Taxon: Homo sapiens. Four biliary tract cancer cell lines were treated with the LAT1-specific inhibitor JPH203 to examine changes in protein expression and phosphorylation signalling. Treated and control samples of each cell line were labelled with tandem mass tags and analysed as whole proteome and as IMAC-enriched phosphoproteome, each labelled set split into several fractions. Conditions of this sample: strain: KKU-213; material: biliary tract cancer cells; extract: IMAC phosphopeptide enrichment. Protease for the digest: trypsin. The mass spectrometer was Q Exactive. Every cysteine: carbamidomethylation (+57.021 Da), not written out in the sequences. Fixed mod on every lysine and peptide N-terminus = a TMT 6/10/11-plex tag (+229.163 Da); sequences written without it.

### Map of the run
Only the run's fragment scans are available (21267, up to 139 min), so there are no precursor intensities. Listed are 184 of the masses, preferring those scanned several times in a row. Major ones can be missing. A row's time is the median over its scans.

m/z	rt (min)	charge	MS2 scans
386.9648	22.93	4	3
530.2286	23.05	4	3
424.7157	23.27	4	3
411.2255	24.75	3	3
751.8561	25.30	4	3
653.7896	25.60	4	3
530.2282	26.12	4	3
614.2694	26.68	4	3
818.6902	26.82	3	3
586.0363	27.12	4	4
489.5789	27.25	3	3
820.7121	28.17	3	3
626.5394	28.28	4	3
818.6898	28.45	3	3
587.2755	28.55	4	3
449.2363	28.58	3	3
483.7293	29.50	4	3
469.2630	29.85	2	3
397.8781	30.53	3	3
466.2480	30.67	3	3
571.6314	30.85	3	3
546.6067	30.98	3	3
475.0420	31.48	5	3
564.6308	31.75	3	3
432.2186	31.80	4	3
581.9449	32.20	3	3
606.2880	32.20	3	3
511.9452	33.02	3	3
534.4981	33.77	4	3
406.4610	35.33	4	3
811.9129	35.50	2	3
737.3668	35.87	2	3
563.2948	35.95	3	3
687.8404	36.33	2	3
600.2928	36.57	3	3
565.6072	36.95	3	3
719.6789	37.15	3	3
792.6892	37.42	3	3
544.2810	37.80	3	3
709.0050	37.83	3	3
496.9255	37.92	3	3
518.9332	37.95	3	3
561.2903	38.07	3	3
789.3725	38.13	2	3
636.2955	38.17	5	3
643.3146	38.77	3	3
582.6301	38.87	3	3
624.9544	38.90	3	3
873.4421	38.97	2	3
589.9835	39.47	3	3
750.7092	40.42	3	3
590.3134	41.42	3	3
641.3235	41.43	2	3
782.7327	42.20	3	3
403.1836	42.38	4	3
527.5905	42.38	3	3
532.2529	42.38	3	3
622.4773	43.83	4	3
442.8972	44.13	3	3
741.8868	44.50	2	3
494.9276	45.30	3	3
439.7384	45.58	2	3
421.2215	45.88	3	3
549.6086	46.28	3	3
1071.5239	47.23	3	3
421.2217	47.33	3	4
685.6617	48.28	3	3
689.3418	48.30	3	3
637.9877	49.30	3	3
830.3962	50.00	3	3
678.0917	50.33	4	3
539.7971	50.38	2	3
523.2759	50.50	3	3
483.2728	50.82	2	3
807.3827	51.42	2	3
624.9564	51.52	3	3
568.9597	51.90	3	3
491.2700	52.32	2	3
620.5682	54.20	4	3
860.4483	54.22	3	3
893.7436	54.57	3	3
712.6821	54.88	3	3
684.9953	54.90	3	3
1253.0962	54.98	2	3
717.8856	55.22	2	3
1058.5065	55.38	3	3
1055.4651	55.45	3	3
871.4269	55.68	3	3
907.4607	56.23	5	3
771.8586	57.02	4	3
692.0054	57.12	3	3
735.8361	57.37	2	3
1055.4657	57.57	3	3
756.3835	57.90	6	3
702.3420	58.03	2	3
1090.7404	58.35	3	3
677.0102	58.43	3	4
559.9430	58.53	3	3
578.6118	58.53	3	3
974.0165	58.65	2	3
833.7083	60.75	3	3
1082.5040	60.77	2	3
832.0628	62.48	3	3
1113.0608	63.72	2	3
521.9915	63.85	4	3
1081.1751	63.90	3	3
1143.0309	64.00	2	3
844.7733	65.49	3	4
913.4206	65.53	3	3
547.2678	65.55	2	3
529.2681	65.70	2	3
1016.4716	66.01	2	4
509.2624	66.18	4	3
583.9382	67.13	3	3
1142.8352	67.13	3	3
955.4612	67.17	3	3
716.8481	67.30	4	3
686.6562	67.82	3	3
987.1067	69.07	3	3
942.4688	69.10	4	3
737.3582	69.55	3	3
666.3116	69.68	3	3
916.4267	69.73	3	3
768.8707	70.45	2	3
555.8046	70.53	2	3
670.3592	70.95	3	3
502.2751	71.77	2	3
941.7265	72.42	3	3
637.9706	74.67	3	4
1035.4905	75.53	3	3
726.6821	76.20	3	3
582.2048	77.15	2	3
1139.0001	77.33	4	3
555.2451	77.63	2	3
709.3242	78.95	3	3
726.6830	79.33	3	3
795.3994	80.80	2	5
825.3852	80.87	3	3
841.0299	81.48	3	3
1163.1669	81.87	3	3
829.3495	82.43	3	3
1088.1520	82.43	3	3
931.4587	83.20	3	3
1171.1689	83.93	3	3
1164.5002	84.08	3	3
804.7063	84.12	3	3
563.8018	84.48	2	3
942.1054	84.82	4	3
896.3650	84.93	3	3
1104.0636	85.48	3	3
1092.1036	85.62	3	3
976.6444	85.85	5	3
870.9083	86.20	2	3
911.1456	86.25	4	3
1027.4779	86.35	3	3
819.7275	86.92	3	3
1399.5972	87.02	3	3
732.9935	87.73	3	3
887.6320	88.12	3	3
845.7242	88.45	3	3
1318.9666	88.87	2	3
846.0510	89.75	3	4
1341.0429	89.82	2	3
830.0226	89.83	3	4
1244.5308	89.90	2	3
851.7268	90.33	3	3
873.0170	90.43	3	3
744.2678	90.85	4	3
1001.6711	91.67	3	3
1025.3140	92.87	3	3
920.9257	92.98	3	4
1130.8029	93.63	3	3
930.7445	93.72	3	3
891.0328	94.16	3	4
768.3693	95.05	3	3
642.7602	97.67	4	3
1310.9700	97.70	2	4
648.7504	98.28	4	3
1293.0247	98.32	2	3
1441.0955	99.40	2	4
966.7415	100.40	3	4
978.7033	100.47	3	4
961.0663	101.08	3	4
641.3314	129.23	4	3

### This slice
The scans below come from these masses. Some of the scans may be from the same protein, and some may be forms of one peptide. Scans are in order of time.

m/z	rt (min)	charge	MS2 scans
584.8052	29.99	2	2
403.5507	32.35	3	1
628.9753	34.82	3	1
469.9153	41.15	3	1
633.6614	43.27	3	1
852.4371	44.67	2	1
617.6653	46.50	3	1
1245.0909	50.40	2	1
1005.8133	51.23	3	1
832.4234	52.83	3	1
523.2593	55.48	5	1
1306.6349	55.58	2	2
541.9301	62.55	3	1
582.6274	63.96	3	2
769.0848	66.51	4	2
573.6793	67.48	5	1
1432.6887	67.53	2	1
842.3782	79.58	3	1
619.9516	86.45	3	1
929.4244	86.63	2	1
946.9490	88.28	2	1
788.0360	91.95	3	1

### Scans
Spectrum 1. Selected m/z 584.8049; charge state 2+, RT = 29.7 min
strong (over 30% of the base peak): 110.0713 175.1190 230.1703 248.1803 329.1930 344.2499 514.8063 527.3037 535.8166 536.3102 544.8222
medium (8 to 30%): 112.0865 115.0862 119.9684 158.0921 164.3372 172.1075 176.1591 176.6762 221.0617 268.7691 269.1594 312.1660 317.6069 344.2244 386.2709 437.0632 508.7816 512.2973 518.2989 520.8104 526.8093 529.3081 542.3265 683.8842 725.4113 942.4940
Putative peptide: RSS[+79.9663]LSPGR [likely]; alternatively RS[+79.9663]SLSPGR [long shot]; alternatively RSSLS[+79.9663]PGR [long shot]
The peaks do not settle the modification site.
Fragment ions under the best match: 535.8166 is precursor-H3PO4++; 230.1703 is tag ion; 175.1190 is y1; 329.1930 is y3; 112.0865 is Imm-R-NH3; 158.0921 is y1-NH3; 312.1660 is y3-NH3; 386.2709 is b1; 529.3081 is y5; 542.3265 is b3-H3PO4

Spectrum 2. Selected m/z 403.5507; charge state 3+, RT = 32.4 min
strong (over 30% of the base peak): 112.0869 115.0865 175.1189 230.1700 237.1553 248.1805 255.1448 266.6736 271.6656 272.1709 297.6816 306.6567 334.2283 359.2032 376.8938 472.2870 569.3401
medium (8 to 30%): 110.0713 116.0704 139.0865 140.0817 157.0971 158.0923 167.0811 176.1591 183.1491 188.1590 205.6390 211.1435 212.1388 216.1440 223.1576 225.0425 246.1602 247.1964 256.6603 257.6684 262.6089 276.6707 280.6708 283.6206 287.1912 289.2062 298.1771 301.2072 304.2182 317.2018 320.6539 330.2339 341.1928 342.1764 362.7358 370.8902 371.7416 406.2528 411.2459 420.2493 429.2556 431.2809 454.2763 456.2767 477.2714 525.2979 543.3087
Putative peptide: SRS[+79.9663]PLSPR [near certain]
Fragment ions: 569.3401 is y5; 271.6656 is b3-H3PO4++; 237.1553 is b2++; 175.1189 is y1; 255.1448 is y2-NH3; 359.2032 is y3; 272.1709 is y2; 472.2870 is y4; 230.1700 is tag ion; 112.0869 is Imm-R-NH3; 370.8902 is precursor-H3PO4+++; 183.1491 is internal PL-CO; 456.2767 is b2-NH3; 158.0923 is y1-NH3; 342.1764 is y3-NH3; 317.2018 is b1; 320.6539 is b3++; 420.2493 is b6-H3PO4++; 289.2062 is a1; 211.1435 is internal PL; 298.1771 is internal PLS; 454.2763 is y4-H2O; 341.1928 is y3-H2O

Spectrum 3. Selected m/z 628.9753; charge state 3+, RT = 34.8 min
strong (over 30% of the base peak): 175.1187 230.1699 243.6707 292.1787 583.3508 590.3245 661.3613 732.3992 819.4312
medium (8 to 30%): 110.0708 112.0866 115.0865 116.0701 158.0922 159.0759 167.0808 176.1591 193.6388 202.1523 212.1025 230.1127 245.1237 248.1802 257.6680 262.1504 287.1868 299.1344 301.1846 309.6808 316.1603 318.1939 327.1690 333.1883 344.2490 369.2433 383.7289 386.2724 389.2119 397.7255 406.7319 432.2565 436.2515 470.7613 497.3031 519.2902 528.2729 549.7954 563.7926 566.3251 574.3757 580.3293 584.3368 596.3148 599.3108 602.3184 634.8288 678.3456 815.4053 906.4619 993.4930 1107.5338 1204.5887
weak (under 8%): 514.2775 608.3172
Putative peptide: RQS[+79.9663]PNSSSAAASVASR [near certain]
Fragment ions: 292.1787 is b3-H3PO4++; 175.1187 is y1; 590.3245 is y6; 661.3613 is y7; 583.3508 is b3-H3PO4; 230.1699 is tag ion; 819.4312 is y9; 732.3992 is y8; 519.2902 is y5; 993.4930 is y11; 1204.5887 is y13; 193.6388 is b1++; 158.0922 is y1-NH3; 386.2724 is b1; 906.4619 is y10; 596.3148 is precursor-H3PO4+++; 333.1883 is y3; 245.1237 is y2-NH3; 112.0866 is Imm-R-NH3; 497.3031 is b2-NH3; 316.1603 is y3-NH3; 212.1025 is internal PN; 634.8288 is b11-H3PO4++; 563.7926 is b9-H3PO4++; 230.1127 is internal SAA; 528.2729 is b8-H3PO4++; 397.7255 is b5-H3PO4++; 678.3456 is b12-H3PO4++; 432.2565 is y4; 159.0759 is internal SA; 257.6680 is b2++; 1107.5338 is y12; 599.3108 is b10-H3PO4++; 299.1344 is internal PNS; 262.1504 is y2

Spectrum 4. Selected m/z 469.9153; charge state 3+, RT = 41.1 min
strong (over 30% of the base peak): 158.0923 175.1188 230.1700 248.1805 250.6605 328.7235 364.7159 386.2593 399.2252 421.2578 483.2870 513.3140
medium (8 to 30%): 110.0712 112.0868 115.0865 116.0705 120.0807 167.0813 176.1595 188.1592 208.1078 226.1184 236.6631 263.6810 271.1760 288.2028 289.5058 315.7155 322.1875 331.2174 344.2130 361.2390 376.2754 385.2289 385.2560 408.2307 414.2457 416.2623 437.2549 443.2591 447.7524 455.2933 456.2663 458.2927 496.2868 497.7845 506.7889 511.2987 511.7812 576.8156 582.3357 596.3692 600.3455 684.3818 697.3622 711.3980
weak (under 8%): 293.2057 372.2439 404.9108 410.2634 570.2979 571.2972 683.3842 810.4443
Putative peptide: NRLDS[+79.9663]PQIR [near certain]
Fragment ions: 175.1188 is y1; 364.7159 is b4++; 513.3140 is y4; 230.1700 is tag ion; 483.2870 is b2-NH3; 250.6605 is b2++; 399.2252 is b5-H3PO4++; 158.0923 is y1-NH3; 112.0868 is Imm-R-NH3; 226.1184 is internal PQ; 697.3622 is y6-H3PO4; 437.2549 is precursor-H3PO4+++; 344.2130 is b1; 288.2028 is y2; 582.3357 is y5-H3PO4; 416.2623 is y3; 271.1760 is y2-NH3; 711.3980 is b4-NH3; 447.7524 is b6-H3PO4++; 511.7812 is b7-H3PO4++; 496.2868 is y4-NH3; 596.3692 is b3-NH3; 810.4443 is y7-H3PO4

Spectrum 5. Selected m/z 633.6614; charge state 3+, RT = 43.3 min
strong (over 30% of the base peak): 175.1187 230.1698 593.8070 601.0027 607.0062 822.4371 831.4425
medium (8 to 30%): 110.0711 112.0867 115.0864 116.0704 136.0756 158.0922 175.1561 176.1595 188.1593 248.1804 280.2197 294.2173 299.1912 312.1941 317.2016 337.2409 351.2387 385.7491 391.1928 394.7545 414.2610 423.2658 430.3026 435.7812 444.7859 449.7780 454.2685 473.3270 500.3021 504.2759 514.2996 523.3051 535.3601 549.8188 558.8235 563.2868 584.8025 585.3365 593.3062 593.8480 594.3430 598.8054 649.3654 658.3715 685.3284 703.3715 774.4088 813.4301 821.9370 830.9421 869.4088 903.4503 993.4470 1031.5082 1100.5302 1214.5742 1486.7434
Putative peptide: KNS[+79.9663]GAEAAQLSER [near certain]
Fragment ions: 230.1698 is tag ion; 175.1187 is y1; 601.0027 is precursor-H3PO4+++; 549.8188 is b7-H3PO4++; 385.7491 is b3-H3PO4++; 514.2996 is b6-H3PO4++; 774.4088 is y7; 585.3365 is b8-H3PO4++; 649.3654 is b9-H3PO4++; 158.0922 is y1-NH3; 1031.5082 is y10; 703.3715 is y6; 1100.5302 is y11-H3PO4; 351.2387 is b2++; 1214.5742 is y12-H3PO4; 903.4503 is y8; 414.2610 is b4-H3PO4++; 112.0867 is Imm-R-NH3; 449.7780 is b5-H3PO4++; 294.2173 is b1++; 563.2868 is b6++; 598.8054 is b7++; 504.2759 is y4; 391.1928 is y3

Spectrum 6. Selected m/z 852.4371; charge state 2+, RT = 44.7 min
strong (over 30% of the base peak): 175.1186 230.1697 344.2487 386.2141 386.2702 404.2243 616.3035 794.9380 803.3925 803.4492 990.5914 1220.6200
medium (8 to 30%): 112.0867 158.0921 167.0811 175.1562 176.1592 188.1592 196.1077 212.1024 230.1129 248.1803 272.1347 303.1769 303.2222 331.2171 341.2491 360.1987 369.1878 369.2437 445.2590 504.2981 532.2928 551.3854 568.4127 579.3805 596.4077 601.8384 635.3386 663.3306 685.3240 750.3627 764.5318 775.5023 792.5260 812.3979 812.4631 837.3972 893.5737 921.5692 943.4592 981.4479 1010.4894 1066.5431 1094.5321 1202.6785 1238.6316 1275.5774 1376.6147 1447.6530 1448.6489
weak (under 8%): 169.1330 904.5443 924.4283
Putative peptide: RPLPVES[+79.9663]PDTQR [near certain]
Fragment ions: 404.2243 is y3; 230.1697 is tag ion; 175.1186 is y1; 803.4492 is precursor-H3PO4++; 386.2702 is b1; 1220.6200 is y11-H3PO4; 616.3035 is y5; 386.2141 is y3-H2O; 990.5914 is b7-H3PO4; 579.3805 is b3-NH3; 1202.6785 is b9-H3PO4; 112.0867 is Imm-R-NH3; 1010.4894 is y9-H3PO4; 764.5318 is a5; 568.4127 is a3; 601.8384 is b9-H3PO4++; 893.5737 is a6; 158.0921 is y1-NH3; 921.5692 is b6; 685.3240 is y6-H3PO4; 775.5023 is b5-NH3; 303.1769 is y2; 596.4077 is b3; 230.1129 is internal TQ; 792.5260 is b5; 212.1024 is internal TQ-H2O; 904.5443 is b6-NH3

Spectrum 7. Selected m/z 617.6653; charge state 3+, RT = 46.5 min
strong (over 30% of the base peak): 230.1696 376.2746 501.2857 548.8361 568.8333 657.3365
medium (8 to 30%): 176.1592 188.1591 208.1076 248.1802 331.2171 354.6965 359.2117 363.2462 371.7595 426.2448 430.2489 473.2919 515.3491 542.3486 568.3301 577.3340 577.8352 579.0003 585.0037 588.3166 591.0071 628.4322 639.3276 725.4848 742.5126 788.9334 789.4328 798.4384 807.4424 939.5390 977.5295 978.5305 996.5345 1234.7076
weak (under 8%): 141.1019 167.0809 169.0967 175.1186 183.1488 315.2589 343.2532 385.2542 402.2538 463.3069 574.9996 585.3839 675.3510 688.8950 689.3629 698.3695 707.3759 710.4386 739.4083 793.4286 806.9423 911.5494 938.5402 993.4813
Putative peptide: EAASS[+79.9663]PAGEPLRK [near certain]
Fragment ions: 230.1696 is tag ion; 548.8361 is y8++; 376.2746 is y1; 657.3365 is b5-H3PO4; 501.2857 is b3; 371.7595 is y4++; 585.0037 is precursor-H3PO4+++; 725.4848 is y4-NH3; 430.2489 is b2; 359.2117 is b1; 363.2462 is y4-NH3++; 331.2171 is a1; 628.4322 is y3-NH3; 515.3491 is y2-NH3; 588.3166 is b4; 742.5126 is y4; 473.2919 is a3; 402.2538 is a2; 689.3629 is b12-H3PO4++; 911.5494 is y6-NH3

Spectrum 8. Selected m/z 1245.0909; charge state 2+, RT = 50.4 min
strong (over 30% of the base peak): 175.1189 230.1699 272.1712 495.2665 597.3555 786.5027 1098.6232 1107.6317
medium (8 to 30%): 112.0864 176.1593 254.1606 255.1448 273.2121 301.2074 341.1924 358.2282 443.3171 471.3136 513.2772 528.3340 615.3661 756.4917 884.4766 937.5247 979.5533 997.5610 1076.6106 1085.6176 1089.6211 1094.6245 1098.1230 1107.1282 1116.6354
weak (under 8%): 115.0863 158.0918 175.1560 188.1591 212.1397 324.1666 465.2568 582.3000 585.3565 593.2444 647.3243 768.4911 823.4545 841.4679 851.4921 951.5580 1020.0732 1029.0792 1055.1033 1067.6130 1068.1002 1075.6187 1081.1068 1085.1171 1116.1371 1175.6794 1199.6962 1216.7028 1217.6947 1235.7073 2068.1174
Putative peptide: AGLGSPERPPKT[+79.9663]S[+79.9663]PGS[+79.9663]PR [very likely]
Fragment ions: 272.1712 is y2; 495.2665 is y5-H3PO4; 230.1699 is tag ion; 597.3555 is b5-H2O; 175.1189 is y1; 1076.6106 is b9-H2O; 358.2282 is b2; 979.5533 is b8-H2O; 443.3171 is a3; 301.2074 is b1; 471.3136 is b3; 528.3340 is b4; 997.5610 is b8; 255.1448 is y2-NH3; 615.3661 is b5; 341.1924 is y3-H3PO4; 112.0864 is Imm-R-NH3; 254.1606 is y2-H2O; 273.2121 is a1; 1094.6245 is b9; 158.0918 is y1-NH3; 823.4545 is b7-H2O; 593.2444 is y5; 841.4679 is b7

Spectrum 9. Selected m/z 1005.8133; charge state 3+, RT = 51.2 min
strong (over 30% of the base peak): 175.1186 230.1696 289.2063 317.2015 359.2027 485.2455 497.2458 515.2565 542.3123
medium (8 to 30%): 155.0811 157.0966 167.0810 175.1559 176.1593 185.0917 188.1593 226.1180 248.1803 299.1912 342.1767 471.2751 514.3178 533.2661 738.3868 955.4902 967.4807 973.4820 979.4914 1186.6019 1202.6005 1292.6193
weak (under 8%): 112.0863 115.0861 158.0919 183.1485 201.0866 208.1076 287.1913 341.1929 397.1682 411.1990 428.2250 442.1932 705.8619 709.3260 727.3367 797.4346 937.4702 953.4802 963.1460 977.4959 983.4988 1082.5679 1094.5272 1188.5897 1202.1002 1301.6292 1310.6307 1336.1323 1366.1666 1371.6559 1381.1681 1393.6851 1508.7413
Putative peptide: SPGAPSAGEAEARPSPSTTPLPDSS[+79.9663]PSR [likely]; alternatively SPGAPSAGEAEARPSPSTT[+79.9663]PLPDSSPSR [long shot]
The peaks do not settle the modification site.
Fragment ions under the best match: 230.1696 is tag ion; 317.2015 is b1; 359.2027 is y3; 289.2063 is a1; 542.3123 is b4; 515.2565 is y5-H3PO4; 175.1186 is y1; 514.3178 is a4; 471.2751 is b3; 226.1180 is internal PGA; 1202.6005 is b23++ iso1; 342.1767 is y3-NH3; 158.0919 is y1-NH3; 983.4988 is b9; 112.0863 is Imm-R-NH3; 937.4702 is y9-H3PO4; 442.1932 is internal PSAGE; 797.4346 is b7; 727.3367 is y7-H3PO4; 341.1929 is y3-H2O; 428.2250 is y4-H3PO4; 1202.1002 is b23++; 1393.6851 is b13-NH3; 705.8619 is b13++

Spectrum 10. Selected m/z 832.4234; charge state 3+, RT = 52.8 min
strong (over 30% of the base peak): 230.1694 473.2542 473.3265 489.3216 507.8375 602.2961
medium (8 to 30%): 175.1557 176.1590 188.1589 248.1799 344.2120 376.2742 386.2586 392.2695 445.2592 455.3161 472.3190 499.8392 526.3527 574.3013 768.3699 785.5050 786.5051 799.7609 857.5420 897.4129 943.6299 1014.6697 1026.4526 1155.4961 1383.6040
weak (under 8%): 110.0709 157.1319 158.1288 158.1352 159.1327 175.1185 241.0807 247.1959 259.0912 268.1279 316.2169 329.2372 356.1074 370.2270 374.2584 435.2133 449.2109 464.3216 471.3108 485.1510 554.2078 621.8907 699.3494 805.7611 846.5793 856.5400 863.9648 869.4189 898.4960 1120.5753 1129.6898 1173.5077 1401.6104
Putative peptide: unknown

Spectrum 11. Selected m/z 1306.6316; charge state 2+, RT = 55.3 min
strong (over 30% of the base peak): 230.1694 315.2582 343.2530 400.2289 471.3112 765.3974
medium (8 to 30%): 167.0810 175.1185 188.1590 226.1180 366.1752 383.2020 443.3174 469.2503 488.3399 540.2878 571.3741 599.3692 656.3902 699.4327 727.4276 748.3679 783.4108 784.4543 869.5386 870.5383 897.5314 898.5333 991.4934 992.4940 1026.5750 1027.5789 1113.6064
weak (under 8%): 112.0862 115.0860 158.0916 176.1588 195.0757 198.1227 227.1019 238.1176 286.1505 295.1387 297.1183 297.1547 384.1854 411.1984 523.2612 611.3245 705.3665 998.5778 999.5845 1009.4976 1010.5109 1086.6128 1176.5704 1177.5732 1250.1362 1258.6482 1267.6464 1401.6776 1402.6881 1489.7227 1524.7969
Putative peptide: LQQGAGLESPQGQPEPGAAS[+79.9663]PQR [near certain]
Fragment ions: 230.1694 is tag ion; 400.2289 is y3; 765.3974 is y8-H3PO4; 343.2530 is b1; 471.3112 is b2; 315.2582 is a1; 175.1185 is y1; 599.3692 is b3; 656.3902 is b4; 784.4543 is b6; 226.1180 is internal PQ; 992.4940 is y10-H3PO4 iso1; 1027.5789 is b8 iso1; 991.4934 is y10-H3PO4; 1026.5750 is b8; 727.4276 is b5; 571.3741 is a3; 383.2020 is y3-NH3; 699.4327 is a5; 1113.6064 is b9; 897.5314 is b7; 443.3174 is a2; 469.2503 is y4-H3PO4; 869.5386 is a7; 540.2878 is y5-H3PO4; 411.1984 is internal PQGQ; 1402.6881 is y14-H3PO4 iso1; 158.0916 is y1-NH3; 227.1019 is internal PE; 112.0862 is Imm-R-NH3; 198.1227 is internal PQ-CO; 1401.6776 is y14-H3PO4; 998.5778 is a8; 611.3245 is y6-H3PO4; 286.1505 is y2-NH3; 297.1547 is internal PGAA; 1176.5704 is y12-H3PO4

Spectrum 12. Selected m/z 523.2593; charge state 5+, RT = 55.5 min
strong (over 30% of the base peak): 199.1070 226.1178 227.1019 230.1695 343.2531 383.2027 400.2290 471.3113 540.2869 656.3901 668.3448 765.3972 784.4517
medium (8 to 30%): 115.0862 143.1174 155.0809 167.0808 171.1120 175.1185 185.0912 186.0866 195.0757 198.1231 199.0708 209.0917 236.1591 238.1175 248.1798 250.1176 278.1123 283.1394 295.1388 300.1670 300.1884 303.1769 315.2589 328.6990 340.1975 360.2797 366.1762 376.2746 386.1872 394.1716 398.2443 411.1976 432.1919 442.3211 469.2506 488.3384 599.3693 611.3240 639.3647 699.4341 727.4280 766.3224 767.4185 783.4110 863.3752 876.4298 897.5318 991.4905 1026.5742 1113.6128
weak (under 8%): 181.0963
Same neutral mass as scan 11, in a different charge state and at about the same time. Recurring here: scan 11's b4, b5, b6, b7, b8, b9, y1 and y3.
Putative peptide: LQQGAGLESPQGQPEPGAAS[+79.9663]PQR [near certain]
Fragment ions: 765.3972 is y8-H3PO4; 471.3113 is b2; 343.2531 is b1; 784.4517 is b6; 226.1178 is internal PQ; 656.3901 is b4; 668.3448 is y7-H3PO4; 400.2290 is y3; 230.1695 is tag ion; 227.1019 is internal PE; 199.1070 is internal PE-CO; 383.2027 is y3-NH3; 540.2869 is y5-H3PO4; 411.1976 is internal PQGQ; 155.0809 is internal PG; 599.3693 is b3; 727.4280 is b5; 143.1174 is internal GL-CO; 175.1185 is y1; 186.0866 is internal QG; 315.2589 is a1; 283.1394 is internal PQG; 611.3240 is y6-H3PO4; 469.2506 is y4-H3PO4; 897.5318 is b7; 209.0917 is internal PE-H2O; 767.4185 is b6-NH3; 171.1120 is internal GL; 167.0808 is internal SP-H2O; 991.4905 is y10-H3PO4; 699.4341 is a5; 863.3752 is y8; 639.3647 is b4-NH3; 185.0912 is internal SP; 766.3224 is y7; 432.1919 is y8++; 1113.6128 is b9; 303.1769 is y2; 1026.5742 is b8; 198.1231 is internal PQ-CO

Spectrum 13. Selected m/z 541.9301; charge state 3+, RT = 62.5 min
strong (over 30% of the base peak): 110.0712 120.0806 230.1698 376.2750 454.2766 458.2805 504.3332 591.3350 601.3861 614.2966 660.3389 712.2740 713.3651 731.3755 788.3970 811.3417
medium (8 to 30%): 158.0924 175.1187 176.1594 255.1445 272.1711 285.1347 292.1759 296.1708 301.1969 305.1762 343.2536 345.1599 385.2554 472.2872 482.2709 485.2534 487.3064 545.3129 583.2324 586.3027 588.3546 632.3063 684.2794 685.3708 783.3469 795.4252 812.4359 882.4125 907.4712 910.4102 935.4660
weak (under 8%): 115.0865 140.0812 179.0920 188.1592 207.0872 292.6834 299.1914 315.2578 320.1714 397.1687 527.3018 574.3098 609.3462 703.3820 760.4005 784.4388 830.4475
Putative peptide: LDSDAGFHS[+79.9663]LPR [near certain]
Fragment ions: 110.0712 is Imm-H; 660.3389 is b4; 120.0806 is Imm-F; 230.1698 is tag ion; 788.3970 is b6; 454.2766 is y4-H3PO4; 591.3350 is y5-H3PO4; 458.2805 is b2; 713.3651 is b5-H2O; 731.3755 is b5; 175.1187 is y1; 255.1445 is y2-NH3; 272.1711 is y2; 907.4712 is a7; 296.1708 is y5-H3PO4++; 343.2536 is b1; 545.3129 is b3; 385.2554 is y3; 345.1599 is y5++; 285.1347 is internal FH; 935.4660 is b7; 795.4252 is y7-H3PO4; 158.0924 is y1-NH3; 315.2578 is a1; 703.3820 is a5; 527.3018 is b3-H2O; 760.4005 is a6

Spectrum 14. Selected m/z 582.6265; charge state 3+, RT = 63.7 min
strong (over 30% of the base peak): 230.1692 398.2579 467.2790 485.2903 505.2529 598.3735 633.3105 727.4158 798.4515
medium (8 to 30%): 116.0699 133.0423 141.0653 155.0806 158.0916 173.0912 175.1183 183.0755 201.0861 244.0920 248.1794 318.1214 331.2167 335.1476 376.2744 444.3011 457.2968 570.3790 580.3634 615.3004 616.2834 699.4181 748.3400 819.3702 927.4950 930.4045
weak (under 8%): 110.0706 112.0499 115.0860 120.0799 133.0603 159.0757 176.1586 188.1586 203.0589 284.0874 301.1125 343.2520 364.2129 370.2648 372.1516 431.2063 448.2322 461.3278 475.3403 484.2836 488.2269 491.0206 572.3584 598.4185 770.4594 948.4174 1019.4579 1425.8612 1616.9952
Putative peptide: PASLEAEADQGLCR [near certain]
Fragment ions: 727.4158 is b5; 485.2903 is b3; 598.3735 is b4; 505.2529 is y4; 633.3105 is y5; 230.1692 is tag ion; 798.4515 is b6; 467.2790 is b3-H2O; 398.2579 is b2; 748.3400 is y6; 616.2834 is y5-NH3; 819.3702 is y7; 175.1183 is y1; 570.3790 is a4; 318.1214 is y2-NH3; 699.4181 is a5; 335.1476 is y2; 580.3634 is b4-H2O; 201.0861 is internal EA; 927.4950 is b7; 173.0912 is internal EA-CO; 133.0423 is Imm-C(cam); 158.0916 is y1-NH3; 457.2968 is a3; 141.0653 is internal AS-H2O; 244.0920 is internal DQ; 930.4045 is y8-H2O; 183.0755 is internal EA-H2O; 1019.4579 is y9; 370.2648 is a2; 770.4594 is a6; 159.0757 is internal AS; 448.2322 is y3; 488.2269 is y4-NH3; 948.4174 is y8; 301.1125 is internal DQG; 372.1516 is internal ADQG; 431.2063 is y3-NH3

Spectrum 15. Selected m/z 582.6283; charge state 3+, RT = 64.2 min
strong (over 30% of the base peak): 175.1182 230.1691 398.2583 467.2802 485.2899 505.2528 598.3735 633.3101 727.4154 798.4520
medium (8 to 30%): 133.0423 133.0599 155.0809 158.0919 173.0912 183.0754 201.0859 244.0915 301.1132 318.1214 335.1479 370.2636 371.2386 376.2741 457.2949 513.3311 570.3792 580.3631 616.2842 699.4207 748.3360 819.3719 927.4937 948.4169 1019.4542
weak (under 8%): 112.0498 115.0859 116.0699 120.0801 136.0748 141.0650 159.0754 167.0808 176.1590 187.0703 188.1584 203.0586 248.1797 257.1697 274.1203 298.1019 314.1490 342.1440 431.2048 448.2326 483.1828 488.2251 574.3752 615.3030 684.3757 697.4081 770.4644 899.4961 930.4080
Same precursor as scan 14. Recurring here: scan 14's y2, y3, y4, y5, y6, y7, y8 and y9.
Putative peptide: PASLEAEADQGLCR [near certain]
Fragment ions: 727.4154 is b5; 485.2899 is b3; 598.3735 is b4; 505.2528 is y4; 633.3101 is y5; 230.1691 is tag ion; 798.4520 is b6; 175.1182 is y1; 398.2583 is b2; 467.2802 is b3-H2O; 748.3360 is y6; 616.2842 is y5-NH3; 570.3792 is a4; 699.4207 is a5; 318.1214 is y2-NH3; 335.1479 is y2; 201.0859 is internal EA; 457.2949 is a3; 819.3719 is y7; 173.0912 is internal EA-CO; 370.2636 is a2; 580.3631 is b4-H2O; 133.0423 is Imm-C(cam); 158.0919 is y1-NH3; 927.4937 is b7; 1019.4542 is y9; 948.4169 is y8; 301.1132 is internal DQG; 183.0754 is internal EA-H2O; 244.0915 is internal DQ; 448.2326 is y3; 141.0650 is internal AS-H2O; 488.2251 is y4-NH3; 159.0754 is internal AS; 187.0703 is internal AD; 431.2048 is y3-NH3; 930.4080 is y8-H2O; 899.4961 is a7; 274.1203 is internal LC

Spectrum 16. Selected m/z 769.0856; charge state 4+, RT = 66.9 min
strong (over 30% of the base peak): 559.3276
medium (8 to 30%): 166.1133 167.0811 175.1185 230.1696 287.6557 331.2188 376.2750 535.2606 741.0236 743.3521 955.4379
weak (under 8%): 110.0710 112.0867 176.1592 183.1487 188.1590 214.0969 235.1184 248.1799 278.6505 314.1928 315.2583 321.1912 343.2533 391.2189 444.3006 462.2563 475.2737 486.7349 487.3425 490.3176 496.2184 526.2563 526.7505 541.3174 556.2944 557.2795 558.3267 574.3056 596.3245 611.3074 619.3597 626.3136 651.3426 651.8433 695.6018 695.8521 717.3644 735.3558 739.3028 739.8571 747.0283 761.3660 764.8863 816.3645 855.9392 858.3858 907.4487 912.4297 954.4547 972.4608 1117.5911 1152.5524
Putative peptide: LTDPHRAPS[+79.9663]DTGS[+79.9663]LS[+79.9663]PPWDQDRR [toss-up]; alternatively LTDPHRAPS[+79.9663]DT[+79.9663]GSLS[+79.9663]PPWDQDRR [long shot]
The peaks do not settle the modification site.
Fragment ions under the best match: 559.3276 is b3; 230.1696 is tag ion; 175.1185 is y1; 166.1133 is y2++; 535.2606 is y8++; 331.2188 is y2; 287.6557 is y4++; 955.4379 is y7-NH3; 343.2533 is b1; 110.0710 is Imm-H; 235.1184 is internal PH; 315.2583 is a1; 486.7349 is y7++; 391.2189 is internal PHR; 739.3028 is internal PPWDQD; 651.8433 is b10-H3PO4++ iso1; 112.0867 is Imm-R-NH3; 444.3006 is b2; 651.3426 is b10-H3PO4++; 526.2563 is y8-H2O++; 858.3858 is y6-NH3; 526.7505 is y8-NH3++; 626.3136 is y10-H3PO4++; 574.3056 is y4; 541.3174 is b3-H2O; 314.1928 is y2-NH3; 496.2184 is internal PPWD; 462.2563 is internal PHRA; 954.4547 is y7-H2O; 556.2944 is y4-H2O; 972.4608 is y7; 278.6505 is y4-H2O++; 475.2737 is b6++; 557.2795 is y4-NH3

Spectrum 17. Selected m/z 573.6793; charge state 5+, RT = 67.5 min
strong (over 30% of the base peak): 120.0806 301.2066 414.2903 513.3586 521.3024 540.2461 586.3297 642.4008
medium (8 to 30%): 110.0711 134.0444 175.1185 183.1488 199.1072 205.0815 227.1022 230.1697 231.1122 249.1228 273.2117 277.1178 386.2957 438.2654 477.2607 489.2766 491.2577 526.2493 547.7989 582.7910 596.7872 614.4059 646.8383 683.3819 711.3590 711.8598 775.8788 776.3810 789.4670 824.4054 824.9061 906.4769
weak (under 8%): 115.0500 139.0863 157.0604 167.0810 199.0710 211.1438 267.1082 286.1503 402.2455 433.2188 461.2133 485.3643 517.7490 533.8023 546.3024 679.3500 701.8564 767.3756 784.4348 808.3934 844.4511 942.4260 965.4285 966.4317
Putative peptide: ALVEFESNPEETREPGS[+79.9663]PPSVQR [near certain]
Fragment ions: 120.0806 is Imm-F; 414.2903 is b2; 642.4008 is b4; 301.2066 is b1; 513.3586 is b3; 586.3297 is y5; 230.1697 is tag ion; 824.9061 is y15-H3PO4++ iso1; 175.1185 is y1; 683.3819 is y6; 906.4769 is y9-H3PO4; 386.2957 is a2; 249.1228 is internal EF-CO; 489.2766 is y4; 273.2117 is a1; 824.4054 is y15-H3PO4++; 227.1022 is internal PE; 199.1072 is internal PE-CO; 711.8598 is y13-H3PO4++ iso1; 789.4670 is b5; 277.1178 is internal EF; 776.3810 is y14-H3PO4++ iso1; 711.3590 is y13-H3PO4++; 646.8383 is y12-H3PO4++; 775.8788 is y14-H3PO4++; 614.4059 is a4; 485.3643 is a3; 286.1503 is y2-NH3; 402.2455 is y3

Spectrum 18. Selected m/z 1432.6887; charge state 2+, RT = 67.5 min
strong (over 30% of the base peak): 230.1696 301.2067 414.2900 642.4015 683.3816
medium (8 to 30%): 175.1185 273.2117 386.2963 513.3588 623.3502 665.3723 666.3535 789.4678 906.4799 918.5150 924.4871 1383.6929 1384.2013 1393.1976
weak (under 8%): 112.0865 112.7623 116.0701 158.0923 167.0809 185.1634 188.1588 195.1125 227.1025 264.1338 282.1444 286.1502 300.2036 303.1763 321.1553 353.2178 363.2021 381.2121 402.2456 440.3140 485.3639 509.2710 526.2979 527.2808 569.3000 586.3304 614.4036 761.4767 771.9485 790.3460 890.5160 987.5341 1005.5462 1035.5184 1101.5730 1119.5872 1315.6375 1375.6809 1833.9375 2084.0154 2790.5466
Same neutral mass as scan 17, at another charge and at about the same time. Recurring here: scan 17's b2, b3, b4, b5, y1, y3, y5 and y6.
Putative peptide: ALVEFESNPEETREPGS[+79.9663]PPSVQR [very likely]; alternatively ALVEFESNPEET[+79.9663]REPGSPPSVQR [long shot]
The peaks do not settle the modification site.
Fragment ions under the best match: 683.3816 is y6; 301.2067 is b1; 414.2900 is b2; 642.4015 is b4; 230.1696 is tag ion; 513.3588 is b3; 1384.2013 is precursor-H3PO4++ iso1; 906.4799 is y9-H3PO4; 175.1185 is y1; 273.2117 is a1; 666.3535 is y6-NH3; 918.5150 is b6; 386.2963 is a2; 789.4678 is b5; 1383.6929 is precursor-H3PO4++; 665.3723 is y6-H2O; 1119.5872 is b8; 303.1763 is y2; 282.1444 is internal PPS; 586.3304 is y5; 614.4036 is a4; 381.2121 is internal PPSV; 485.3639 is a3; 286.1502 is y2-NH3; 112.0865 is Imm-R-NH3; 402.2456 is y3; 1035.5184 is y10-H3PO4; 1005.5462 is b7; 195.1125 is internal PP; 761.4767 is a5; 509.2710 is internal PPSVQ; 264.1338 is internal PPS-H2O; 1101.5730 is b8-H2O; 569.3000 is y5-NH3; 2084.0154 is b17-H3PO4; 158.0923 is y1-NH3; 890.5160 is a6; 987.5341 is b7-H2O; 227.1025 is internal PE

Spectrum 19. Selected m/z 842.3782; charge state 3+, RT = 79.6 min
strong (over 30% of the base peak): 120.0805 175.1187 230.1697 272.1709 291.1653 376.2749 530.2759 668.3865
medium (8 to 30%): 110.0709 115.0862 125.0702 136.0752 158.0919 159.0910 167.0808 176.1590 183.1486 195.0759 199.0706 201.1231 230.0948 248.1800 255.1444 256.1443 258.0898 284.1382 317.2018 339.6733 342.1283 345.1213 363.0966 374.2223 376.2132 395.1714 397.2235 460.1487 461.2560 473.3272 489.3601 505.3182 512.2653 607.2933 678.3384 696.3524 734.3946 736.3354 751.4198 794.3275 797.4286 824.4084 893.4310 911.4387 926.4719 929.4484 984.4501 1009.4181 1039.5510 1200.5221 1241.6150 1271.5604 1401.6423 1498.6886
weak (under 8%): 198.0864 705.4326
Putative peptide: SGSS[+79.9663]PSQSPCSDLEEPWLPR [very likely]
Fragment ions: 272.1709 is y2; 668.3865 is y5; 230.1697 is tag ion; 530.2759 is b4-H3PO4; 175.1187 is y1; 460.1487 is internal PCSD; 284.1382 is internal PW; 374.2223 is b2; 797.4286 is y6; 926.4719 is y7; 1241.6150 is y10; 258.0898 is internal PC; 1039.5510 is y8; 255.1444 is y2-NH3; 794.3275 is b6-H2O; 230.0948 is internal PC-CO; 1498.6886 is y12; 1401.6423 is y11; 256.1443 is internal PW-CO; 1009.4181 is b8-H2O; 159.0910 is Imm-W; 317.2018 is b1; 929.4484 is b8-H3PO4; 461.2560 is b3; 363.0966 is internal CSD; 158.0919 is y1-NH3; 397.2235 is internal PWL; 345.1213 is internal SPC

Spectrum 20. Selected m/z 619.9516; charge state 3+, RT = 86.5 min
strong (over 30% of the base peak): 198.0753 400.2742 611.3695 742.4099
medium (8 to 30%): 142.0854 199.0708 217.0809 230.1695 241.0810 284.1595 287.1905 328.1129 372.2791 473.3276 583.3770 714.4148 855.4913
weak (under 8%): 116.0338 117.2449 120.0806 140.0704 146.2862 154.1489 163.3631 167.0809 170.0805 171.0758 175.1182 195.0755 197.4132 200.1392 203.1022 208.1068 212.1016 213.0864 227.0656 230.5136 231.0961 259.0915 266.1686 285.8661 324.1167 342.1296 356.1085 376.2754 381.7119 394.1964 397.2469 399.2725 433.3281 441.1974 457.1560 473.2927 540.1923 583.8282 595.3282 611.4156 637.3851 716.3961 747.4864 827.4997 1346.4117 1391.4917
Putative peptide: GIPNMLLS[+79.9663]EEETES [likely]; alternatively GIPNMLLSEEET[+79.9663]ES [long shot]
The peaks do not settle the modification site.
Fragment ions under the best match: 611.3695 is b4; 400.2742 is b2; 742.4099 is b5; 372.2791 is a2; 855.4913 is b6; 714.4148 is a5; 287.1905 is b1; 230.1695 is tag ion; 217.0809 is y2-H2O; 583.3770 is a4; 241.0810 is internal EE-H2O; 203.1022 is internal ET-CO; 212.1016 is internal PN; 213.0864 is internal ET-H2O; 827.4997 is a6; 231.0961 is internal ET; 259.0915 is internal EE

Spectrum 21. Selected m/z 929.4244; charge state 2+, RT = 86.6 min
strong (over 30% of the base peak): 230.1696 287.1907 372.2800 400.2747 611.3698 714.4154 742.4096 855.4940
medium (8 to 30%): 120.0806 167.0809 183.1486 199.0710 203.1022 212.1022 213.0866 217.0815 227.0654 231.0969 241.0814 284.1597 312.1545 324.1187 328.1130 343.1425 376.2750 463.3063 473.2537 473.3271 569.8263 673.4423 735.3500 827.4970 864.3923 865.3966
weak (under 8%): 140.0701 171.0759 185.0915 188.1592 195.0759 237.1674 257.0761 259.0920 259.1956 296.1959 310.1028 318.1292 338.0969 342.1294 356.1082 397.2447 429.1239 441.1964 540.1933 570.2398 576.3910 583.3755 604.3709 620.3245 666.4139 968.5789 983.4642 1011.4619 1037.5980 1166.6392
Putative peptide: GIPNMLLS[+79.9663]EEETES [toss-up]; alternatively GIPNMLLSEEET[+79.9663]ES [long shot]; alternatively GIPNMLLSEEETES[+79.9663] [long shot]
The peaks do not settle the modification site.
Fragment ions under the best match: 742.4096 is b5; 400.2747 is b2; 611.3698 is b4; 855.4940 is b6; 372.2800 is a2; 287.1907 is b1; 230.1696 is tag ion; 714.4154 is a5; 231.0969 is internal ET; 217.0815 is y2-H2O; 827.4970 is a6; 203.1022 is internal ET-CO; 343.1425 is internal PNM; 212.1022 is internal PN; 213.0866 is internal ET-H2O; 241.0814 is internal EE-H2O; 968.5789 is b7; 318.1292 is y3-H2O; 583.3755 is a4; 259.0920 is internal EE; 259.1956 is a1; 1166.6392 is b9-H3PO4; 1037.5980 is b8-H3PO4

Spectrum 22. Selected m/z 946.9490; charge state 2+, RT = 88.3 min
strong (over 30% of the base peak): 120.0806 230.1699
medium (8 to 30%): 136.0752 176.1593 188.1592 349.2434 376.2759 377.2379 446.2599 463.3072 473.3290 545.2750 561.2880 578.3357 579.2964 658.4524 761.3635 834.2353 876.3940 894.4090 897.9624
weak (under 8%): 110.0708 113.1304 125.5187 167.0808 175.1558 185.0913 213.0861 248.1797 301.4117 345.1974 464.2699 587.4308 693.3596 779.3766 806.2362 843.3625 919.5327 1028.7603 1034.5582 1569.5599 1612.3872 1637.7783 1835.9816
Putative peptide: FS[+79.9663]DAEDLIDDSK [near certain]
Fragment ions: 230.1699 is tag ion; 120.0806 is Imm-F; 463.3072 is y2; 376.2759 is y1; 561.2880 is b3-H3PO4; 578.3357 is y3; 876.3940 is b6-H3PO4; 446.2599 is b2-H3PO4; 897.9624 is precursor-H3PO4++; 377.2379 is b1; 349.2434 is a1; 761.3635 is b5-H3PO4; 693.3596 is y4; 1034.5582 is y7; 919.5327 is y6

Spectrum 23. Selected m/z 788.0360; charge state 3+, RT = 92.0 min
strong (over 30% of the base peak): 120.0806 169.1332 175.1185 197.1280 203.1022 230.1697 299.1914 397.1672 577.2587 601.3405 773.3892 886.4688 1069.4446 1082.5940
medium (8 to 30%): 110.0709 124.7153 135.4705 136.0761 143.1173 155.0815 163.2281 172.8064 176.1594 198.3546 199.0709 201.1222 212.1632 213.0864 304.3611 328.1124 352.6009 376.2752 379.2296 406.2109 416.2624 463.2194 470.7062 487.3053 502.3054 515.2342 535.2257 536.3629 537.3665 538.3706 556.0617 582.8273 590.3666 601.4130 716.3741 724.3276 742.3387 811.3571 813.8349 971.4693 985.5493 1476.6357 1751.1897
Putative peptide: S[+79.9663]PT[+79.9663]FSEELPVLGDGQQLR [toss-up]; alternatively S[+79.9663]PTFS[+79.9663]EELPVLGDGQQLR [toss-up]
The peaks do not settle the modification site.
Fragment ions under the best match: 169.1332 is internal PV-CO; 601.3405 is y5; 773.3892 is y7; 120.0806 is Imm-F; 397.1672 is b1; 1082.5940 is y10; 886.4688 is y8; 197.1280 is internal PV; 175.1185 is y1; 230.1697 is tag ion; 577.2587 is b3-H3PO4; 1069.4446 is b7-H3PO4; 811.3571 is b5-H3PO4; 724.3276 is b4-H3PO4; 985.5493 is y9; 1476.6357 is b10; 716.3741 is y6; 416.2624 is y3

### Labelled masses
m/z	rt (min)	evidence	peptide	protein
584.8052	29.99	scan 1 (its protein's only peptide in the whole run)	RSS[+79.9663]LSPGR (site uncertain)	DDX23 (rests on one peptide)
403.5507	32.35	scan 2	SRS[+79.9663]PLSPR	NSMCE4A
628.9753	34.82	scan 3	RQS[+79.9663]PNSSSAAASVASR	IRF2BPL
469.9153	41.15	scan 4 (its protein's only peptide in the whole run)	NRLDS[+79.9663]PQIR	SRGAP2 (rests on one peptide)
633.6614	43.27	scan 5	KNS[+79.9663]GAEAAQLSER	NHSL1
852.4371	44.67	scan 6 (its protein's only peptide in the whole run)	RPLPVES[+79.9663]PDTQR	KLF3 (rests on one peptide)
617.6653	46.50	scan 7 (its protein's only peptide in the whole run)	EAASS[+79.9663]PAGEPLRK	SIRT1 (rests on one peptide)
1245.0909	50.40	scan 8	AGLGSPERPPKT[+79.9663]S[+79.9663]PGS[+79.9663]PR	CCDC86
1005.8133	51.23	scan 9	SPGAPSAGEAEARPSPSTTPLPDSS[+79.9663]PSR (site uncertain)	NHSL1
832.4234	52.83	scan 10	unknown	-
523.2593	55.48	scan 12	LQQGAGLESPQGQPEPGAAS[+79.9663]PQR	CCDC86
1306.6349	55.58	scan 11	LQQGAGLESPQGQPEPGAAS[+79.9663]PQR	CCDC86
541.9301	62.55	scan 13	LDSDAGFHS[+79.9663]LPR	NHSL1
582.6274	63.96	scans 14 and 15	PASLEAEADQGLCR	NSMCE4A
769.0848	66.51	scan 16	LTDPHRAPS[+79.9663]DTGS[+79.9663]LS[+79.9663]PPWDQDRR (site uncertain)	MIA2
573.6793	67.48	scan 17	ALVEFESNPEETREPGS[+79.9663]PPSVQR	CCDC86
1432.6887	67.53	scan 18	ALVEFESNPEETREPGS[+79.9663]PPSVQR (site uncertain)	CCDC86
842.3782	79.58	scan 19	SGSS[+79.9663]PSQSPCSDLEEPWLPR	NHSL1
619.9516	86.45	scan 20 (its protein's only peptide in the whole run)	GIPNMLLS[+79.9663]EEETES (site uncertain)	TRMT112 (rests on one peptide)
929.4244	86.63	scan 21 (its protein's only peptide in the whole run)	GIPNMLLS[+79.9663]EEETES (site uncertain)	TRMT112 (rests on one peptide)
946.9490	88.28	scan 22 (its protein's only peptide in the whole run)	FS[+79.9663]DAEDLIDDSK	MCRS1 (rests on one peptide)
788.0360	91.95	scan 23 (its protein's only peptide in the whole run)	S[+79.9663]PT[+79.9663]FSEELPVLGDGQQLR (site uncertain)	SPICE1 (rests on one peptide)

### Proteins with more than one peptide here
- Scans 2, 14 and 15: 2 peptides of Non-structural maintenance of chromosomes element 4 homolog A (NSMCE4A, Q9NXX6). These scans cover residues 30-37 and 70-83 of its 385 residues.
- Scans 5, 9, 13 and 19: 4 peptides of NHS-like protein 1 (NHSL1, Q5SYE7). These scans cover residues 320-331, 720-739, 1087-1099 and 1167-1194 of its 1610 residues.
- Scans 8, 11, 12, 17 and 18: 3 peptides of Coiled-coil domain-containing protein 86 (CCDC86, Q9H6F5). These scans cover residues 31-94 of its 360 residues.